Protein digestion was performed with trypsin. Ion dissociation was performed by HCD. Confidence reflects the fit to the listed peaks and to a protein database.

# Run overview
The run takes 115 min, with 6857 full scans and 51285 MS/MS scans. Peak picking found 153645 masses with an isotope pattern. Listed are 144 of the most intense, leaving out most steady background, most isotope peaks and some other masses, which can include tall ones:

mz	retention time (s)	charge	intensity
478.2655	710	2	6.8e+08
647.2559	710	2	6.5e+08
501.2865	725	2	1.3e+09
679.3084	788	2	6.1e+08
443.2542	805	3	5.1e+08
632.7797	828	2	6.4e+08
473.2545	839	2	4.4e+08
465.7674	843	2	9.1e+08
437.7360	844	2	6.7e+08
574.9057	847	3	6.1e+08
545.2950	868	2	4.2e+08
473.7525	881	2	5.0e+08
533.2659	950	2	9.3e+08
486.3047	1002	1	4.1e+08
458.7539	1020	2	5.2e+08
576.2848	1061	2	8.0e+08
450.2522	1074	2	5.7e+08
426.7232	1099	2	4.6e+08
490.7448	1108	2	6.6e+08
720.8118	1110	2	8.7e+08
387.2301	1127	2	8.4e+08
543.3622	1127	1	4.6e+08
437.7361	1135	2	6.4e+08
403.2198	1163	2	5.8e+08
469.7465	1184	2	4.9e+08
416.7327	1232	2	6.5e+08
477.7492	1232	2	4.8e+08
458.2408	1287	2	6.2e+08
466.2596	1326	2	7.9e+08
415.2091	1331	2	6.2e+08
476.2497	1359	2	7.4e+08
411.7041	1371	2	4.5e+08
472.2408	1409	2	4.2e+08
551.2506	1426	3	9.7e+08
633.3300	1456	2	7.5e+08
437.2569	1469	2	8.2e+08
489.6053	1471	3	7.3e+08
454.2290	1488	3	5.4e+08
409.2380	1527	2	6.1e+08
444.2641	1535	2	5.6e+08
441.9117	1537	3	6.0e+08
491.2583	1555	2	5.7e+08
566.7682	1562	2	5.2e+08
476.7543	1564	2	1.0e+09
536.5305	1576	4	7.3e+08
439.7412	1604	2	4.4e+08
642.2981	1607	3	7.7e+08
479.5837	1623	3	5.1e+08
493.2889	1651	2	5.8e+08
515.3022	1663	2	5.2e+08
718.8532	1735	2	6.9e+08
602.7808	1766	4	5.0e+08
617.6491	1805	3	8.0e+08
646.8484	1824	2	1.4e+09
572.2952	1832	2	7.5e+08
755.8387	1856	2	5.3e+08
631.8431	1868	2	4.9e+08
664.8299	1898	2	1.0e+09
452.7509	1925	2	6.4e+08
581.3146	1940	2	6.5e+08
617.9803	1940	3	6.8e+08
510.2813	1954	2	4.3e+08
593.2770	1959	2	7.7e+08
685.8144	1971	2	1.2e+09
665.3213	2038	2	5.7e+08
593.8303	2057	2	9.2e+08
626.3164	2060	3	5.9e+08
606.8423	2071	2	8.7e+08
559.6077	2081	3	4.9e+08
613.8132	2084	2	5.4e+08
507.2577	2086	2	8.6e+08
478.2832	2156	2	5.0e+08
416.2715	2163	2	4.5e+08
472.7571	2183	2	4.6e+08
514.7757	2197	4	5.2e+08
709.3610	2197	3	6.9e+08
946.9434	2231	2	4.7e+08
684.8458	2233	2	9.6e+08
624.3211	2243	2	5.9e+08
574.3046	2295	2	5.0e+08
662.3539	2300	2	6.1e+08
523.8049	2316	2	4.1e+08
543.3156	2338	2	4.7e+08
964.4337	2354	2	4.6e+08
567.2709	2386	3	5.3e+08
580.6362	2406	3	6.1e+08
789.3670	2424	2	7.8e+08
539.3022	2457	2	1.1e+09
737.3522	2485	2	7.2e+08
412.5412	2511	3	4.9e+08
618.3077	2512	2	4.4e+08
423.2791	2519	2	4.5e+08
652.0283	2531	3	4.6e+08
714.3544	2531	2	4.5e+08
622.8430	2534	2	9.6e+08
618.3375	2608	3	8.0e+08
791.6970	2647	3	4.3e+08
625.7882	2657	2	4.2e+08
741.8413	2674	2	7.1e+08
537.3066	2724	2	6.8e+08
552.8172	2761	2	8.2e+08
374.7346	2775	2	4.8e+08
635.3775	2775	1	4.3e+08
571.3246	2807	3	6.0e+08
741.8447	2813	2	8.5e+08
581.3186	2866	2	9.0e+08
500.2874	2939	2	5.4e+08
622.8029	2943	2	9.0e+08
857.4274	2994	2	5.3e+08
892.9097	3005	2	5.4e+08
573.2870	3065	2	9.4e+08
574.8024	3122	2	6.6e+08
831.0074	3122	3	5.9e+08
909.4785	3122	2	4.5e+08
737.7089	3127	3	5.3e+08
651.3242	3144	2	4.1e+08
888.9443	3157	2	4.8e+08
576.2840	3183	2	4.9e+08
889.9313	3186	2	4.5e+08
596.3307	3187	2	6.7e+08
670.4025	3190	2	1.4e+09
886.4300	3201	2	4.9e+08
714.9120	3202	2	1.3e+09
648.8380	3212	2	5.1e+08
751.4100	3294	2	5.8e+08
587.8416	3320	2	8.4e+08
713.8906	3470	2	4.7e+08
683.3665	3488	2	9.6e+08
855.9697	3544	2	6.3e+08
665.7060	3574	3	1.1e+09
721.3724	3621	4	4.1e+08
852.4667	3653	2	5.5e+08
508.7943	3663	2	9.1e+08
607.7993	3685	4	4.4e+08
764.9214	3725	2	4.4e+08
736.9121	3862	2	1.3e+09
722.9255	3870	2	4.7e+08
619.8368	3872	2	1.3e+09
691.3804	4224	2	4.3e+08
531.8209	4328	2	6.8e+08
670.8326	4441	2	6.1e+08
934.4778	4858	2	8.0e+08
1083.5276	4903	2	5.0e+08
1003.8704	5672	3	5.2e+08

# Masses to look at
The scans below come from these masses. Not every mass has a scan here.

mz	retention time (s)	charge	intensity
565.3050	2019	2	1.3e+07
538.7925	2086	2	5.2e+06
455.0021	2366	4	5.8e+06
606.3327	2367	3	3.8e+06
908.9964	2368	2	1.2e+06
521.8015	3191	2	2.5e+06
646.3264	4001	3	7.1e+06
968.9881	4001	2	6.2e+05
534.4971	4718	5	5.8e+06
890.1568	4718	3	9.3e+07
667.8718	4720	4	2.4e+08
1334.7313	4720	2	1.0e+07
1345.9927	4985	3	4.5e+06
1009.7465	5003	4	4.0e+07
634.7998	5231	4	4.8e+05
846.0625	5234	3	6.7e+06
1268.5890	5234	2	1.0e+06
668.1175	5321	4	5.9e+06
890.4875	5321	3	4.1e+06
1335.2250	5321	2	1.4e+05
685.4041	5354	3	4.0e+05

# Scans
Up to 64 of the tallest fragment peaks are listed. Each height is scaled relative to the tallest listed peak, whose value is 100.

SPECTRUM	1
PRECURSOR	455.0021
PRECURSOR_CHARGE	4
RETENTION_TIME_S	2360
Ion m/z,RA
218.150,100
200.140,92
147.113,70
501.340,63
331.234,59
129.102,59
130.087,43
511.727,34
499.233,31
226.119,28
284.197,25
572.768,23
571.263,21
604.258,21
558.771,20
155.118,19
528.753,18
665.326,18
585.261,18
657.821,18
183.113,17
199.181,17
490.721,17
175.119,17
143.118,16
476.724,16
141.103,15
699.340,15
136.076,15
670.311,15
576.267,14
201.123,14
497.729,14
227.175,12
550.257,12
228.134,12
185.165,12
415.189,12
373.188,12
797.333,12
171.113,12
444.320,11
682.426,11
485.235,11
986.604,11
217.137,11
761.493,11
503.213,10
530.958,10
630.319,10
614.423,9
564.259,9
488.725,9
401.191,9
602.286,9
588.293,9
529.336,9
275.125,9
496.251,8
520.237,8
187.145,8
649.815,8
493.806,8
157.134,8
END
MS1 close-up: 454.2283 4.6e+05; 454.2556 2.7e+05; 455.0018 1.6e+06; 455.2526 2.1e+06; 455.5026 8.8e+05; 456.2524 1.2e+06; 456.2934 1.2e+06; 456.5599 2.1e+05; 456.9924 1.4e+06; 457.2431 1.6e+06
Peak assignments:
m/z 147.11: y1
m/z 218.15: y2
m/z 331.23: y3
m/z 444.32: y4
m/z 501.34: y5
m/z 614.42: y6
m/z 761.49: y7
m/z 986.60: y9
m/z 493.81: y9^2
m/z 228.13: b2
m/z 528.75: b9^2
m/z 602.29: b10^2
m/z 496.25: b13^3
m/z 129.10: y1-H2O
m/z 130.09: y1-NH3
m/z 201.12: y2-NH3
m/z 520.24: b9-NH3^2
m/z 200.14: a2
m/z 143.12: int(LG-CO)
m/z 171.11: int(LG)
m/z 199.18: int(LI-CO)
m/z 226.12: int(PQ)
m/z 227.18: int(LI)
m/z 275.13: int(HH)
m/z 284.20: int(LGL)
m/z 373.19: int(PQF)
m/z 503.21: int(NNHH)
Interpretation: NITNNHHPQFLGLIAK
Estimated confidence: confident

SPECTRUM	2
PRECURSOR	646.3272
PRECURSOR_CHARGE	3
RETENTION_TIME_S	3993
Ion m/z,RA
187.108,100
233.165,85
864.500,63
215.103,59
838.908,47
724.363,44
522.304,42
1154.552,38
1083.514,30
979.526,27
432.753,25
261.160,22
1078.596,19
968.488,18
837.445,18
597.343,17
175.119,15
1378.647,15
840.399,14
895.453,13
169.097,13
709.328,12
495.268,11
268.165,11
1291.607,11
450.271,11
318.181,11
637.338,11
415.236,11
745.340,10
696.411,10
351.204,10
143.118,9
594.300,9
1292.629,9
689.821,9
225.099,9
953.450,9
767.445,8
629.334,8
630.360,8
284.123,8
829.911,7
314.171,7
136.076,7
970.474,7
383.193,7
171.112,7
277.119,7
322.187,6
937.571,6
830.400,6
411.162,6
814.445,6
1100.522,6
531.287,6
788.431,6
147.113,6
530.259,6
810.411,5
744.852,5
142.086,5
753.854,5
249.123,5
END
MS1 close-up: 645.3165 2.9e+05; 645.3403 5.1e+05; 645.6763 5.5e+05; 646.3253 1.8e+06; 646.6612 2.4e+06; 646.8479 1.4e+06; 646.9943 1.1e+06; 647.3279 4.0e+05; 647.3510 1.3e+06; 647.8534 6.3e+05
Peak assignments:
m/z 175.12: y1
m/z 322.19: y2
m/z 522.30: y4
m/z 637.34: y5
m/z 724.36: y6
m/z 837.45: y7
m/z 968.49: y8
m/z 1083.51: y9
m/z 1154.55: y10
m/z 1291.61: y11
m/z 1378.65: y12
m/z 689.82: y12^2
m/z 753.85: y13^2
m/z 838.91: y15^2
m/z 895.45: y16^2
m/z 261.16: b2
m/z 318.18: b3
m/z 1100.52: b10
m/z 744.85: y13-H2O^2
m/z 745.34: y13-NH3^2
m/z 830.40: y15-NH3^2
m/z 629.33: b6-NH3
m/z 233.17: a2
m/z 143.12: int(LG-CO)
m/z 171.11: int(LG)
m/z 225.10: int(SH)
m/z 411.16: int(SHAD)
Interpretation: FLGLQSHADMISDSLFR
Estimated confidence: confident
Likely co-fragmented peptide: DVVDPAVFVGFK (2+), giving y1 147.11, b2 215.10, b3 314.17, y3 351.20, y4 450.27, y5 597.34, y6 696.41, y7 767.45, y8 864.50, y9 979.53, y10 1078.60

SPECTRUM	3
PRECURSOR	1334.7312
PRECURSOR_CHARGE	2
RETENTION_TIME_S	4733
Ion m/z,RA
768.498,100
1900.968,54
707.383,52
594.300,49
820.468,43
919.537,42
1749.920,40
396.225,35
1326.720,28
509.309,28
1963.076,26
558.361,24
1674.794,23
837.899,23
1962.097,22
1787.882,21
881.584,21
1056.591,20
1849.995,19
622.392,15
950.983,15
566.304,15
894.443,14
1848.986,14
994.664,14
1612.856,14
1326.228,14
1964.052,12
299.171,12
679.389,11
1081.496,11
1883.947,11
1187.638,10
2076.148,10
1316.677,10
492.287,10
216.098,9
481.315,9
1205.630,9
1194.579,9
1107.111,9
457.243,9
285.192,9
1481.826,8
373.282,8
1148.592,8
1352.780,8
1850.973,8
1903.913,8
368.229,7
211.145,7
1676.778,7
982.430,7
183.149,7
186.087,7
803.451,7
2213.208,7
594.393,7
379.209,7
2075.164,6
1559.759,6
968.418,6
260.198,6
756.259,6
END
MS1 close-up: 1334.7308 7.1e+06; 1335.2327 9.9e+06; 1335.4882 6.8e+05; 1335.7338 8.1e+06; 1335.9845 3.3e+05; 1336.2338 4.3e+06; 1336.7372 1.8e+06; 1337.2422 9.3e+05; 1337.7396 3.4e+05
Peak assignments:
m/z 260.20: y2
m/z 373.28: y3
m/z 558.36: y5
m/z 768.50: y7
m/z 881.58: y8
m/z 994.66: y9
m/z 1352.78: y12
m/z 1481.83: y13
m/z 1612.86: y14
m/z 1749.92: y15
m/z 1848.99: y16
m/z 2075.16: y18
m/z 216.10: b2
m/z 457.24: b4
m/z 594.30: b5
m/z 707.38: b6
m/z 820.47: b7
m/z 919.54: b8
m/z 1056.59: b9
m/z 1187.64: b10
m/z 1316.68: b11
m/z 1559.76: b13
m/z 1674.79: b14
m/z 837.90: b14^2
m/z 1787.88: b15
m/z 894.44: b15^2
m/z 1900.97: b16
m/z 950.98: b16^2
m/z 1148.59: b20^2
m/z 1883.95: b16-NH3
m/z 566.30: a5
m/z 679.39: a6
m/z 1326.23: prec-NH3^2
m/z 183.15: int(LP-CO)
m/z 186.09: int(GQ)
m/z 211.15: int(LP)
m/z 299.17: int(LGQ)
m/z 379.21: int(IQH)
m/z 396.23: int(PLGQ)
m/z 509.31: int(PLGQI)
m/z 622.39: int(PLGQIL)
m/z 1326.72: prec-NH3^2 isotope
m/z 1850.00: y16 isotope
Interpretation: NTIQHILVHMENEDILPLGQILK
Estimated confidence: confident

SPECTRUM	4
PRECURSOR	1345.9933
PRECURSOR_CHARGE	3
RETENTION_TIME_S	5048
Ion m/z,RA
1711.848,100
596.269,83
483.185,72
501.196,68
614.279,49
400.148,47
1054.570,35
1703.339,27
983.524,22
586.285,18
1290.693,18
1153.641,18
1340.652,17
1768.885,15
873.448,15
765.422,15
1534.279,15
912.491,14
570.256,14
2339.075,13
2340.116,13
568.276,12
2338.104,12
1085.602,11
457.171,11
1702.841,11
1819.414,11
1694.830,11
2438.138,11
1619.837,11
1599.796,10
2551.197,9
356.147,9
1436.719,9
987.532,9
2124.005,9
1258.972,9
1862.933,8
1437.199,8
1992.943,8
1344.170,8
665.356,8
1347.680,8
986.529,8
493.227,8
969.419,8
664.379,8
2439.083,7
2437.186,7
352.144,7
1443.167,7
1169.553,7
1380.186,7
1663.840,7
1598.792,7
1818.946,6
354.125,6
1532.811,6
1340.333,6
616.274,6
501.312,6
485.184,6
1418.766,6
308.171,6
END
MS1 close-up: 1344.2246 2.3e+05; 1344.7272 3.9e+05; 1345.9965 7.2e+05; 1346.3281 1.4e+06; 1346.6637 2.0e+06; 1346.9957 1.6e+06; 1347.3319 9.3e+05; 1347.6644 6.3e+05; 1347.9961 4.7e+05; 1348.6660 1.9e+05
Peak assignments:
m/z 501.31: y4
m/z 664.38: y5
m/z 765.42: y6
m/z 912.49: y7
m/z 983.52: y8
m/z 1054.57: y9
m/z 1153.64: y10
m/z 1290.69: y11
m/z 1418.77: y12
m/z 1532.81: y13
m/z 1619.84: y14
m/z 1862.93: y16
m/z 2338.10: y20
m/z 1169.55: y20^2
m/z 2437.19: y21
m/z 1344.17: y23^2
m/z 1534.28: y27^2
m/z 1598.79: y28^2
m/z 1711.85: y30^2
m/z 400.15: b3
m/z 501.20: b4
m/z 614.28: b5
m/z 969.42: b8
m/z 1599.80: b14
m/z 1702.84: y30-H2O^2
m/z 1703.34: y30-NH3^2
m/z 483.19: b4-H2O
m/z 596.27: b5-H2O
m/z 586.29: a5
m/z 1340.33: prec-NH3^3
m/z 308.17: int(HVA)
m/z 356.15: int(PEE)
m/z 665.36: int(PEEPVL)
Interpretation: MMHTIPEEPVLAHIVSQMENESNQHVAAFTYNVLR
Estimated confidence: confident

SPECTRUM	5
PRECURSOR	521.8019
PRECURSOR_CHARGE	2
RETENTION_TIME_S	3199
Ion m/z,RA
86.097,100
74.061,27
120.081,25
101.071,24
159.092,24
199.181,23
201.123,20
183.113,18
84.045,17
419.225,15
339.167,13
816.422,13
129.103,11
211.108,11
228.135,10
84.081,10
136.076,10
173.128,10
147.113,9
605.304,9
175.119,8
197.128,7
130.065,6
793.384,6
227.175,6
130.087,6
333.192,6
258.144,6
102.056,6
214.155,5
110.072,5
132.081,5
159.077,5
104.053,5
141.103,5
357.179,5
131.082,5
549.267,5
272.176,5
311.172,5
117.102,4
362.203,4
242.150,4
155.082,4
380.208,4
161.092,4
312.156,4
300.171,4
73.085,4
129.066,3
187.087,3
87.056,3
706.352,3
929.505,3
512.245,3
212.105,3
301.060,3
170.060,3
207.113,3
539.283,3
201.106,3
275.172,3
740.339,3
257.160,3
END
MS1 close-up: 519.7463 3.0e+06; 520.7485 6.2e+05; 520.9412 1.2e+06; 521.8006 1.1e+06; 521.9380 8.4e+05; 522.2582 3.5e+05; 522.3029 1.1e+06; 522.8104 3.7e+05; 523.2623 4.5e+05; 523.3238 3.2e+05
Peak assignments:
m/z 147.11: y1
m/z 333.19: y2
m/z 549.27: y4
m/z 380.21: y6^2
m/z 816.42: y7
m/z 929.51: y8
m/z 227.18: b2
m/z 129.10: y1-H2O
m/z 130.09: y1-NH3
m/z 199.18: a2
m/z 84.05: imm E-H2O
m/z 84.08: imm K-NH3
m/z 86.10: imm L/I
m/z 102.06: imm E
m/z 159.09: imm W
Interpretation: LLGPLSEWK
Estimated confidence: confident
Likely co-fragmented peptide: EVQLSLTSTWGSQK (3+), giving y2 275.17, y3 362.20, y4 419.23, y5 605.30, y6 706.35, y7 793.38

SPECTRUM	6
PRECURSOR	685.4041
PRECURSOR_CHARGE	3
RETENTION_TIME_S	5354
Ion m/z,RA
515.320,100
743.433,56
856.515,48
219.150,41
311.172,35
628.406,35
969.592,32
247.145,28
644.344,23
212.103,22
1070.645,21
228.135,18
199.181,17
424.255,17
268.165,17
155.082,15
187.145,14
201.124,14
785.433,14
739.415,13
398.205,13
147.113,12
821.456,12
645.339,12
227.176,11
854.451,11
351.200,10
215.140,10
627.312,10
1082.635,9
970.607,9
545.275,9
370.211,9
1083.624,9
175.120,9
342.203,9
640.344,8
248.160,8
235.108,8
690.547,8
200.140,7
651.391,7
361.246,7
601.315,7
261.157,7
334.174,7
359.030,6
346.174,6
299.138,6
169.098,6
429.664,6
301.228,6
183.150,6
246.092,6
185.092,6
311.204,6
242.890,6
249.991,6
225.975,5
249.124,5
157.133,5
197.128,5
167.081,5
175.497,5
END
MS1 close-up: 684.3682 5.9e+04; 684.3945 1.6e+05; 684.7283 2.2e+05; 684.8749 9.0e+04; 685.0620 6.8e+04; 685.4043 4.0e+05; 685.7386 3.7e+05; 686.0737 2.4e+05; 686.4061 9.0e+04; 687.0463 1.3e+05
Peak assignments:
m/z 147.11: y1
m/z 248.16: y2
m/z 361.25: y3
m/z 515.32: y5
m/z 628.41: y6
m/z 743.43: y7
m/z 856.52: y8
m/z 969.59: y9
m/z 1070.65: y10
m/z 247.15: b2
m/z 334.17: b3
m/z 545.28: b5
m/z 644.34: b6
m/z 201.12: y4-NH3^2
m/z 627.31: b6-NH3
m/z 739.42: b7-H2O
m/z 854.45: b8-NH3
m/z 219.15: a2
m/z 155.08: int(PG)
m/z 167.08: int(SP-H2O)
m/z 185.09: int(SP)
m/z 187.15: int(LT-CO)
m/z 197.13: int(LT-H2O)
m/z 199.18: int(LI-CO)
m/z 200.14: int(LN-CO)
m/z 212.10: int(PN)
m/z 215.14: int(LT)
m/z 227.18: int(LI)
m/z 228.14: int(LN)
m/z 235.11: int(FS)
m/z 268.17: int(LPG)
m/z 299.14: int(SPN)
m/z 311.17: int(PNV)
m/z 342.20: int(LID)
m/z 398.21: int(SPNV)
m/z 424.26: int(PNVL)
Interpretation: VFSPNVLNLTLIDLPGLTK
Estimated confidence: confident

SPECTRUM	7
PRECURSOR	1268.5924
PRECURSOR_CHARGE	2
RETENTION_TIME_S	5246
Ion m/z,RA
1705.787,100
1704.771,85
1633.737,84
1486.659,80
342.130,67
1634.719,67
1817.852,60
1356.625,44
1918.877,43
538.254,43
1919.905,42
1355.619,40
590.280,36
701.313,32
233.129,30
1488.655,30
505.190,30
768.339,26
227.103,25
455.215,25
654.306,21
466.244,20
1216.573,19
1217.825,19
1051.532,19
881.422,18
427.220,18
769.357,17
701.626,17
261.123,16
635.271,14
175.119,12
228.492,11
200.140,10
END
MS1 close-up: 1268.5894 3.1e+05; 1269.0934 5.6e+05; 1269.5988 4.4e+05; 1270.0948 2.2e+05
Peak assignments:
m/z 175.12: y1
m/z 466.24: y3
m/z 654.31: y5
m/z 768.34: y6
m/z 881.42: y7
m/z 1355.62: y11
m/z 1486.66: y12
m/z 1633.74: y13
m/z 1704.77: y14
m/z 1817.85: y15
m/z 1918.88: y16
m/z 261.12: b2
m/z 505.19: b4
m/z 701.31: b6-H2O
m/z 233.13: a2
m/z 227.10: int(PE)
m/z 342.13: int(PED)
m/z 455.22: int(PEDL)
m/z 1356.63: y11 isotope
m/z 1705.79: y14 isotope
Interpretation: YPEDLTLAFMSC[+57.0215]NLINGMYQR
Estimated confidence: confident

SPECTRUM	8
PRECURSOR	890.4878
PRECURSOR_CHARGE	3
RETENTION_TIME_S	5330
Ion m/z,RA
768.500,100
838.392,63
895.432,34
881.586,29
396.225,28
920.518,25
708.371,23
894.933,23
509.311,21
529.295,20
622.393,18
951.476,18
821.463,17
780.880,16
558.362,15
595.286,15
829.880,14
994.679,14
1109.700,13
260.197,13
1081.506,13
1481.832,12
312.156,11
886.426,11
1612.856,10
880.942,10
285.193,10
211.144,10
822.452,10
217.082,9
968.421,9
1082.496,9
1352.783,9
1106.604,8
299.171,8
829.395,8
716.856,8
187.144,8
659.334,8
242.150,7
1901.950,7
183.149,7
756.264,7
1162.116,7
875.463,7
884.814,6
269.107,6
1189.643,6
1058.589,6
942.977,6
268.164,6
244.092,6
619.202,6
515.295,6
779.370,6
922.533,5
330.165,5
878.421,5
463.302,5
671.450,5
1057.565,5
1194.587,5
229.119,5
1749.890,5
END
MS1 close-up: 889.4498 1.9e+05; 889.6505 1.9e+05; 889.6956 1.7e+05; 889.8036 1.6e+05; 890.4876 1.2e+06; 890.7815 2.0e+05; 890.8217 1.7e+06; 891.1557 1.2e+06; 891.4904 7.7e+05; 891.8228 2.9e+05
Compared with scan 3, this peptide measures about 0.99 Da heavier. Recurring here: that scan's y2, y5, y7, y8, y9, y12, y13 and y14. Shifted by that mass: scan 3's b5 to 595.29, b6 to 708.37, b7 to 821.46, b8 to 920.52, b9 to 1057.57.
Peak assignments:
m/z 260.20: y2
m/z 187.14: y3^2
m/z 558.36: y5
m/z 671.45: y6
m/z 768.50: y7
m/z 881.59: y8
m/z 994.68: y9
m/z 1109.70: y10
m/z 1352.78: y12
m/z 1481.83: y13
m/z 1612.86: y14
m/z 875.46: y15^2
m/z 1106.60: y19^2
m/z 217.08: b2
m/z 330.17: b3
m/z 595.29: b5
m/z 708.37: b6
m/z 821.46: b7
m/z 920.52: b8
m/z 1057.57: b9
m/z 529.30: b9^2
m/z 659.33: b11^2
m/z 780.88: b13^2
m/z 838.39: b14^2
m/z 894.93: b15^2
m/z 1901.95: b16
m/z 951.48: b16^2
m/z 1162.12: y20-NH3^2
m/z 312.16: b3-H2O
m/z 829.40: b14-H2O^2
m/z 829.88: b14-NH3^2
m/z 886.43: b15-NH3^2
m/z 942.98: b16-NH3^2
m/z 884.81: prec-NH3^3
m/z 183.15: int(LP-CO)
m/z 211.14: int(LP)
m/z 229.12: int(DI)
m/z 242.15: int(IQ)
m/z 244.09: int(EN)
m/z 268.16: int(PLG)
m/z 269.11: int(HM)
m/z 299.17: int(LGQ)
m/z 396.23: int(PLGQ)
m/z 463.30: int(HILV)
m/z 509.31: int(PLGQI)
m/z 622.39: int(PLGQIL)
m/z 895.43: b15^2 isotope
Interpretation: N[+0.9840]TIQHILVHMENEDILPLGQILK
Estimated confidence: probable

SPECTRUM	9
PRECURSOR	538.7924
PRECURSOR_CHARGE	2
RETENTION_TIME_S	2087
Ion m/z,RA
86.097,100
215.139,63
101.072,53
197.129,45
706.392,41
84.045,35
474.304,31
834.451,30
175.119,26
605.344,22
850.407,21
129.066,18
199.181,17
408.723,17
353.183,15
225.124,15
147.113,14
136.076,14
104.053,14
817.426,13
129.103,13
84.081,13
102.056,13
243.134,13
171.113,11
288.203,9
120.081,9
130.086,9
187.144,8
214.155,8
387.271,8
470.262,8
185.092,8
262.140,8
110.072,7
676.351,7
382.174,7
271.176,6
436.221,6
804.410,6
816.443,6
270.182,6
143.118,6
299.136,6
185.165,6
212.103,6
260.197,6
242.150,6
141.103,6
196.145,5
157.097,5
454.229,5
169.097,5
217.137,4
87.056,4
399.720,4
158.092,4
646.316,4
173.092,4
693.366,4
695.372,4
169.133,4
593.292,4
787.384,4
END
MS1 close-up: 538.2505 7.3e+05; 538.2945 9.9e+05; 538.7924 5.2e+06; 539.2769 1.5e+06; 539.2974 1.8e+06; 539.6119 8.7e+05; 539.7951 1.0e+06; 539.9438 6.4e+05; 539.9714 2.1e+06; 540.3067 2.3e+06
Peak assignments:
m/z 175.12: y1
m/z 288.20: y2
m/z 387.27: y3
m/z 474.30: y4
m/z 605.34: y5
m/z 706.39: y6
m/z 834.45: y7
m/z 243.13: b2
m/z 158.09: y1-NH3
m/z 271.18: y2-NH3
m/z 816.44: y7-H2O
m/z 817.43: y7-NH3
m/z 408.72: y7-H2O^2
m/z 225.12: b2-H2O
m/z 353.18: b3-H2O
m/z 454.23: b4-H2O
m/z 102.06: a1
m/z 215.14: a2
m/z 214.16: int(IQ-CO)
m/z 242.15: int(IQ)
m/z 84.05: imm E-H2O
m/z 86.10: imm L/I
m/z 101.07: imm Q
m/z 104.05: imm M
Interpretation: EIQTMSVLR
Estimated confidence: confident

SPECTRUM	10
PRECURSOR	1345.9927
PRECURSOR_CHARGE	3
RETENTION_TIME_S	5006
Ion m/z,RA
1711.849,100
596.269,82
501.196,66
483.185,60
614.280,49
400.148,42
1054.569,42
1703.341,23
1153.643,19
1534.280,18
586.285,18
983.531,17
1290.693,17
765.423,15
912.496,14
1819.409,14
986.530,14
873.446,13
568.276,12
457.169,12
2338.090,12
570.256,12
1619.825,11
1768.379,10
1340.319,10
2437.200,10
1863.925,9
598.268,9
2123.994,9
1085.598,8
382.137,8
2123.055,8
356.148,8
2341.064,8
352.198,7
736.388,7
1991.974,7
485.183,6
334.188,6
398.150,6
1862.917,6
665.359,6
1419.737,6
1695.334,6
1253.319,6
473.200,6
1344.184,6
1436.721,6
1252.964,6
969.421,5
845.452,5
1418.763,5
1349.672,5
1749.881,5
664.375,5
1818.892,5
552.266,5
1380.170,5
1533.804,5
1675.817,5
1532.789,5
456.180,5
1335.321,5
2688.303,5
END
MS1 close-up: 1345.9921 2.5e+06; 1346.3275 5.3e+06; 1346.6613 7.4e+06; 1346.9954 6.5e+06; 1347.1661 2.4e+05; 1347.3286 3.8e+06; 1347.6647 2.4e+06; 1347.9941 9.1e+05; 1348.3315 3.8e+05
Same precursor as scan 4. Shared peaks include scan 4's y12, y13, y14, y16, y20, y21, y27^2 and y30^2.
Peak assignments:
m/z 664.38: y5
m/z 765.42: y6
m/z 912.50: y7
m/z 983.53: y8
m/z 1054.57: y9
m/z 1153.64: y10
m/z 1290.69: y11
m/z 1418.76: y12
m/z 1532.79: y13
m/z 1619.83: y14
m/z 1862.92: y16
m/z 1991.97: y17
m/z 2338.09: y20
m/z 2437.20: y21
m/z 1534.28: y27^2
m/z 1711.85: y30^2
m/z 1768.38: y31^2
m/z 1818.89: y32^2
m/z 400.15: b3
m/z 501.20: b4
m/z 614.28: b5
m/z 969.42: b8
m/z 1349.67: b12
m/z 1703.34: y30-NH3^2
m/z 382.14: b3-H2O
m/z 483.19: b4-H2O
m/z 596.27: b5-H2O
m/z 473.20: a4
m/z 586.29: a5
m/z 1340.32: prec-NH3^3
m/z 334.19: int(HTI-H2O)
m/z 352.20: int(HTI)
m/z 356.15: int(PEE)
m/z 552.27: int(PEEPV)
m/z 1533.80: y13 isotope
m/z 1819.41: y32^2 isotope
m/z 1863.93: y16 isotope
Interpretation: MMHTIPEEPVLAHIVSQMENESNQHVAAFTYNVLR
Estimated confidence: confident

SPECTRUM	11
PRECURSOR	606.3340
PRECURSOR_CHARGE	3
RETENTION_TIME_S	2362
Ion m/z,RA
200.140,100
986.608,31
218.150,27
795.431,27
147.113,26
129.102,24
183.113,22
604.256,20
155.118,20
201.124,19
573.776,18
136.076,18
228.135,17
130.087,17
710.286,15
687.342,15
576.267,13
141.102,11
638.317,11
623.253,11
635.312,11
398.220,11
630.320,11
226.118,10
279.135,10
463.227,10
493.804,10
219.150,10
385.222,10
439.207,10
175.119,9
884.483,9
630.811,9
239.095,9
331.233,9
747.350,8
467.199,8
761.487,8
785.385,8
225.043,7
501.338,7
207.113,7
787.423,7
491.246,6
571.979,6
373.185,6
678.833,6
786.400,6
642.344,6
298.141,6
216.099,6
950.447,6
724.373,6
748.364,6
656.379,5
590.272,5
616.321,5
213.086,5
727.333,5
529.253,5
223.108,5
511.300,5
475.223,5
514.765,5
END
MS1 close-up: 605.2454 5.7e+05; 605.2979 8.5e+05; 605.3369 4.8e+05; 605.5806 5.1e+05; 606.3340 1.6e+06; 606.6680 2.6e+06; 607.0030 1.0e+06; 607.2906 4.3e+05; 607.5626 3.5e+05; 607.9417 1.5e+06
Same neutral mass as scan 1, in a different charge state and at about the same time. Recurring here: that scan's b2, y1, y2, y3, y5, y7, y9 and y9^2.
Peak assignments:
m/z 147.11: y1
m/z 218.15: y2
m/z 331.23: y3
m/z 501.34: y5
m/z 761.49: y7
m/z 986.61: y9
m/z 493.80: y9^2
m/z 795.43: y14^2
m/z 228.14: b2
m/z 687.34: b12^2
m/z 129.10: y1-H2O
m/z 130.09: y1-NH3
m/z 201.12: y2-NH3
m/z 678.83: b12-NH3^2
m/z 200.14: a2
m/z 216.10: int(TN)
m/z 226.12: int(PQ)
m/z 373.19: int(PQF)
m/z 467.20: int(TNNH)
m/z 656.38: int(PQFLGL)
Interpretation: NITNNHHPQFLGLIAK
Estimated confidence: confident

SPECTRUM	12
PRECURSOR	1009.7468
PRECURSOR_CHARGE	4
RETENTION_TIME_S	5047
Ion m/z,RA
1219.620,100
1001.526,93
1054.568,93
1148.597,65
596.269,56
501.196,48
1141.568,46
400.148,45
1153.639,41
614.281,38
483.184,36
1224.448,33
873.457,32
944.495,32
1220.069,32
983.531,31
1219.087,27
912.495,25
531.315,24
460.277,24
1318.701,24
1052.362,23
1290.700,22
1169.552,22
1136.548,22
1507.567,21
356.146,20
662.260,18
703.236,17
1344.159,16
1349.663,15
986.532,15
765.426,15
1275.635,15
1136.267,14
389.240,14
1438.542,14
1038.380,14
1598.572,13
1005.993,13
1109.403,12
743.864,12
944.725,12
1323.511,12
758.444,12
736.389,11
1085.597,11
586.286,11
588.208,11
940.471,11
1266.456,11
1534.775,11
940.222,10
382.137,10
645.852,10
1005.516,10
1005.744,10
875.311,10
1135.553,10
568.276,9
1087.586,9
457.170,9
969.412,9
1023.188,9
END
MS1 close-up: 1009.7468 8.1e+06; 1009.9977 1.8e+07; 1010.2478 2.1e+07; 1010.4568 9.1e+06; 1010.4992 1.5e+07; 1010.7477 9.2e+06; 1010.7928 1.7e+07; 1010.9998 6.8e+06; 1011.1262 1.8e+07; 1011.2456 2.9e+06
The same neutral mass as scan 4, in a different charge state and at about the same time. The peaks in common include scan 4's y6, y7, y8, y9, y10, y11, y20^2 and y23^2.
Peak assignments:
m/z 765.43: y6
m/z 912.50: y7
m/z 983.53: y8
m/z 1054.57: y9
m/z 1153.64: y10
m/z 1290.70: y11
m/z 645.85: y11^2
m/z 1169.55: y20^2
m/z 1219.09: y21^2
m/z 1275.64: y22^2
m/z 1344.16: y23^2
m/z 1023.19: y27^3
m/z 1141.57: y30^3
m/z 400.15: b3
m/z 501.20: b4
m/z 614.28: b5
m/z 969.41: b8
m/z 1349.66: b12
m/z 743.86: b13^2
m/z 382.14: b3-H2O
m/z 483.18: b4-H2O
m/z 596.27: b5-H2O
m/z 1135.55: b20-H2O^2
m/z 586.29: a5
m/z 356.15: int(PEE)
Interpretation: MMHTIPEEPVLAHIVSQMENESNQHVAAFTYNVLR
Estimated confidence: probable
Likely co-fragmented peptide: TAPC[+57.0215]NSEDYADVDC[+57.0215]LVAFGADNIAAIEK (3+), giving y3 389.24, y4 460.28, y5 531.32, y7 758.44, y10 1001.53, b9 1038.38, y11 1148.60, b11 1224.45, y13 1318.70, b12 1323.51, b13 1438.54, b14 1598.57

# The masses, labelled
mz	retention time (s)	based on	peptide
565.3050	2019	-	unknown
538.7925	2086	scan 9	EIQTMSVLR
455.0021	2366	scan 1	NITNNHHPQFLGLIAK
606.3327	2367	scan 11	NITNNHHPQFLGLIAK
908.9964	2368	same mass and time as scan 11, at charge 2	NITNNHHPQFLGLIAK
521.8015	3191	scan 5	LLGPLSEWK
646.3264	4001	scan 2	FLGLQSHADMISDSLFR
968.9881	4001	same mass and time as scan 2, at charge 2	FLGLQSHADMISDSLFR
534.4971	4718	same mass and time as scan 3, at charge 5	NTIQHILVHMENEDILPLGQILK
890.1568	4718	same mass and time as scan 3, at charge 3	NTIQHILVHMENEDILPLGQILK
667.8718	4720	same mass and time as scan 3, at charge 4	NTIQHILVHMENEDILPLGQILK
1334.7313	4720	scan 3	NTIQHILVHMENEDILPLGQILK
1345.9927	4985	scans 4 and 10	MMHTIPEEPVLAHIVSQMENESNQHVAAFTYNVLR
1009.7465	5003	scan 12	MMHTIPEEPVLAHIVSQMENESNQHVAAFTYNVLR
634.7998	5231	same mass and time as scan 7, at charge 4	YPEDLTLAFMSC[+57.0215]NLINGMYQR
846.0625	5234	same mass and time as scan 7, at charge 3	YPEDLTLAFMSC[+57.0215]NLINGMYQR
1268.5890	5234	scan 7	YPEDLTLAFMSC[+57.0215]NLINGMYQR
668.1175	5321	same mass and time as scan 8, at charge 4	N[+0.9840]TIQHILVHMENEDILPLGQILK
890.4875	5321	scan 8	N[+0.9840]TIQHILVHMENEDILPLGQILK
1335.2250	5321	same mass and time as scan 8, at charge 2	N[+0.9840]TIQHILVHMENEDILPLGQILK
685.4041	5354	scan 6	VFSPNVLNLTLIDLPGLTK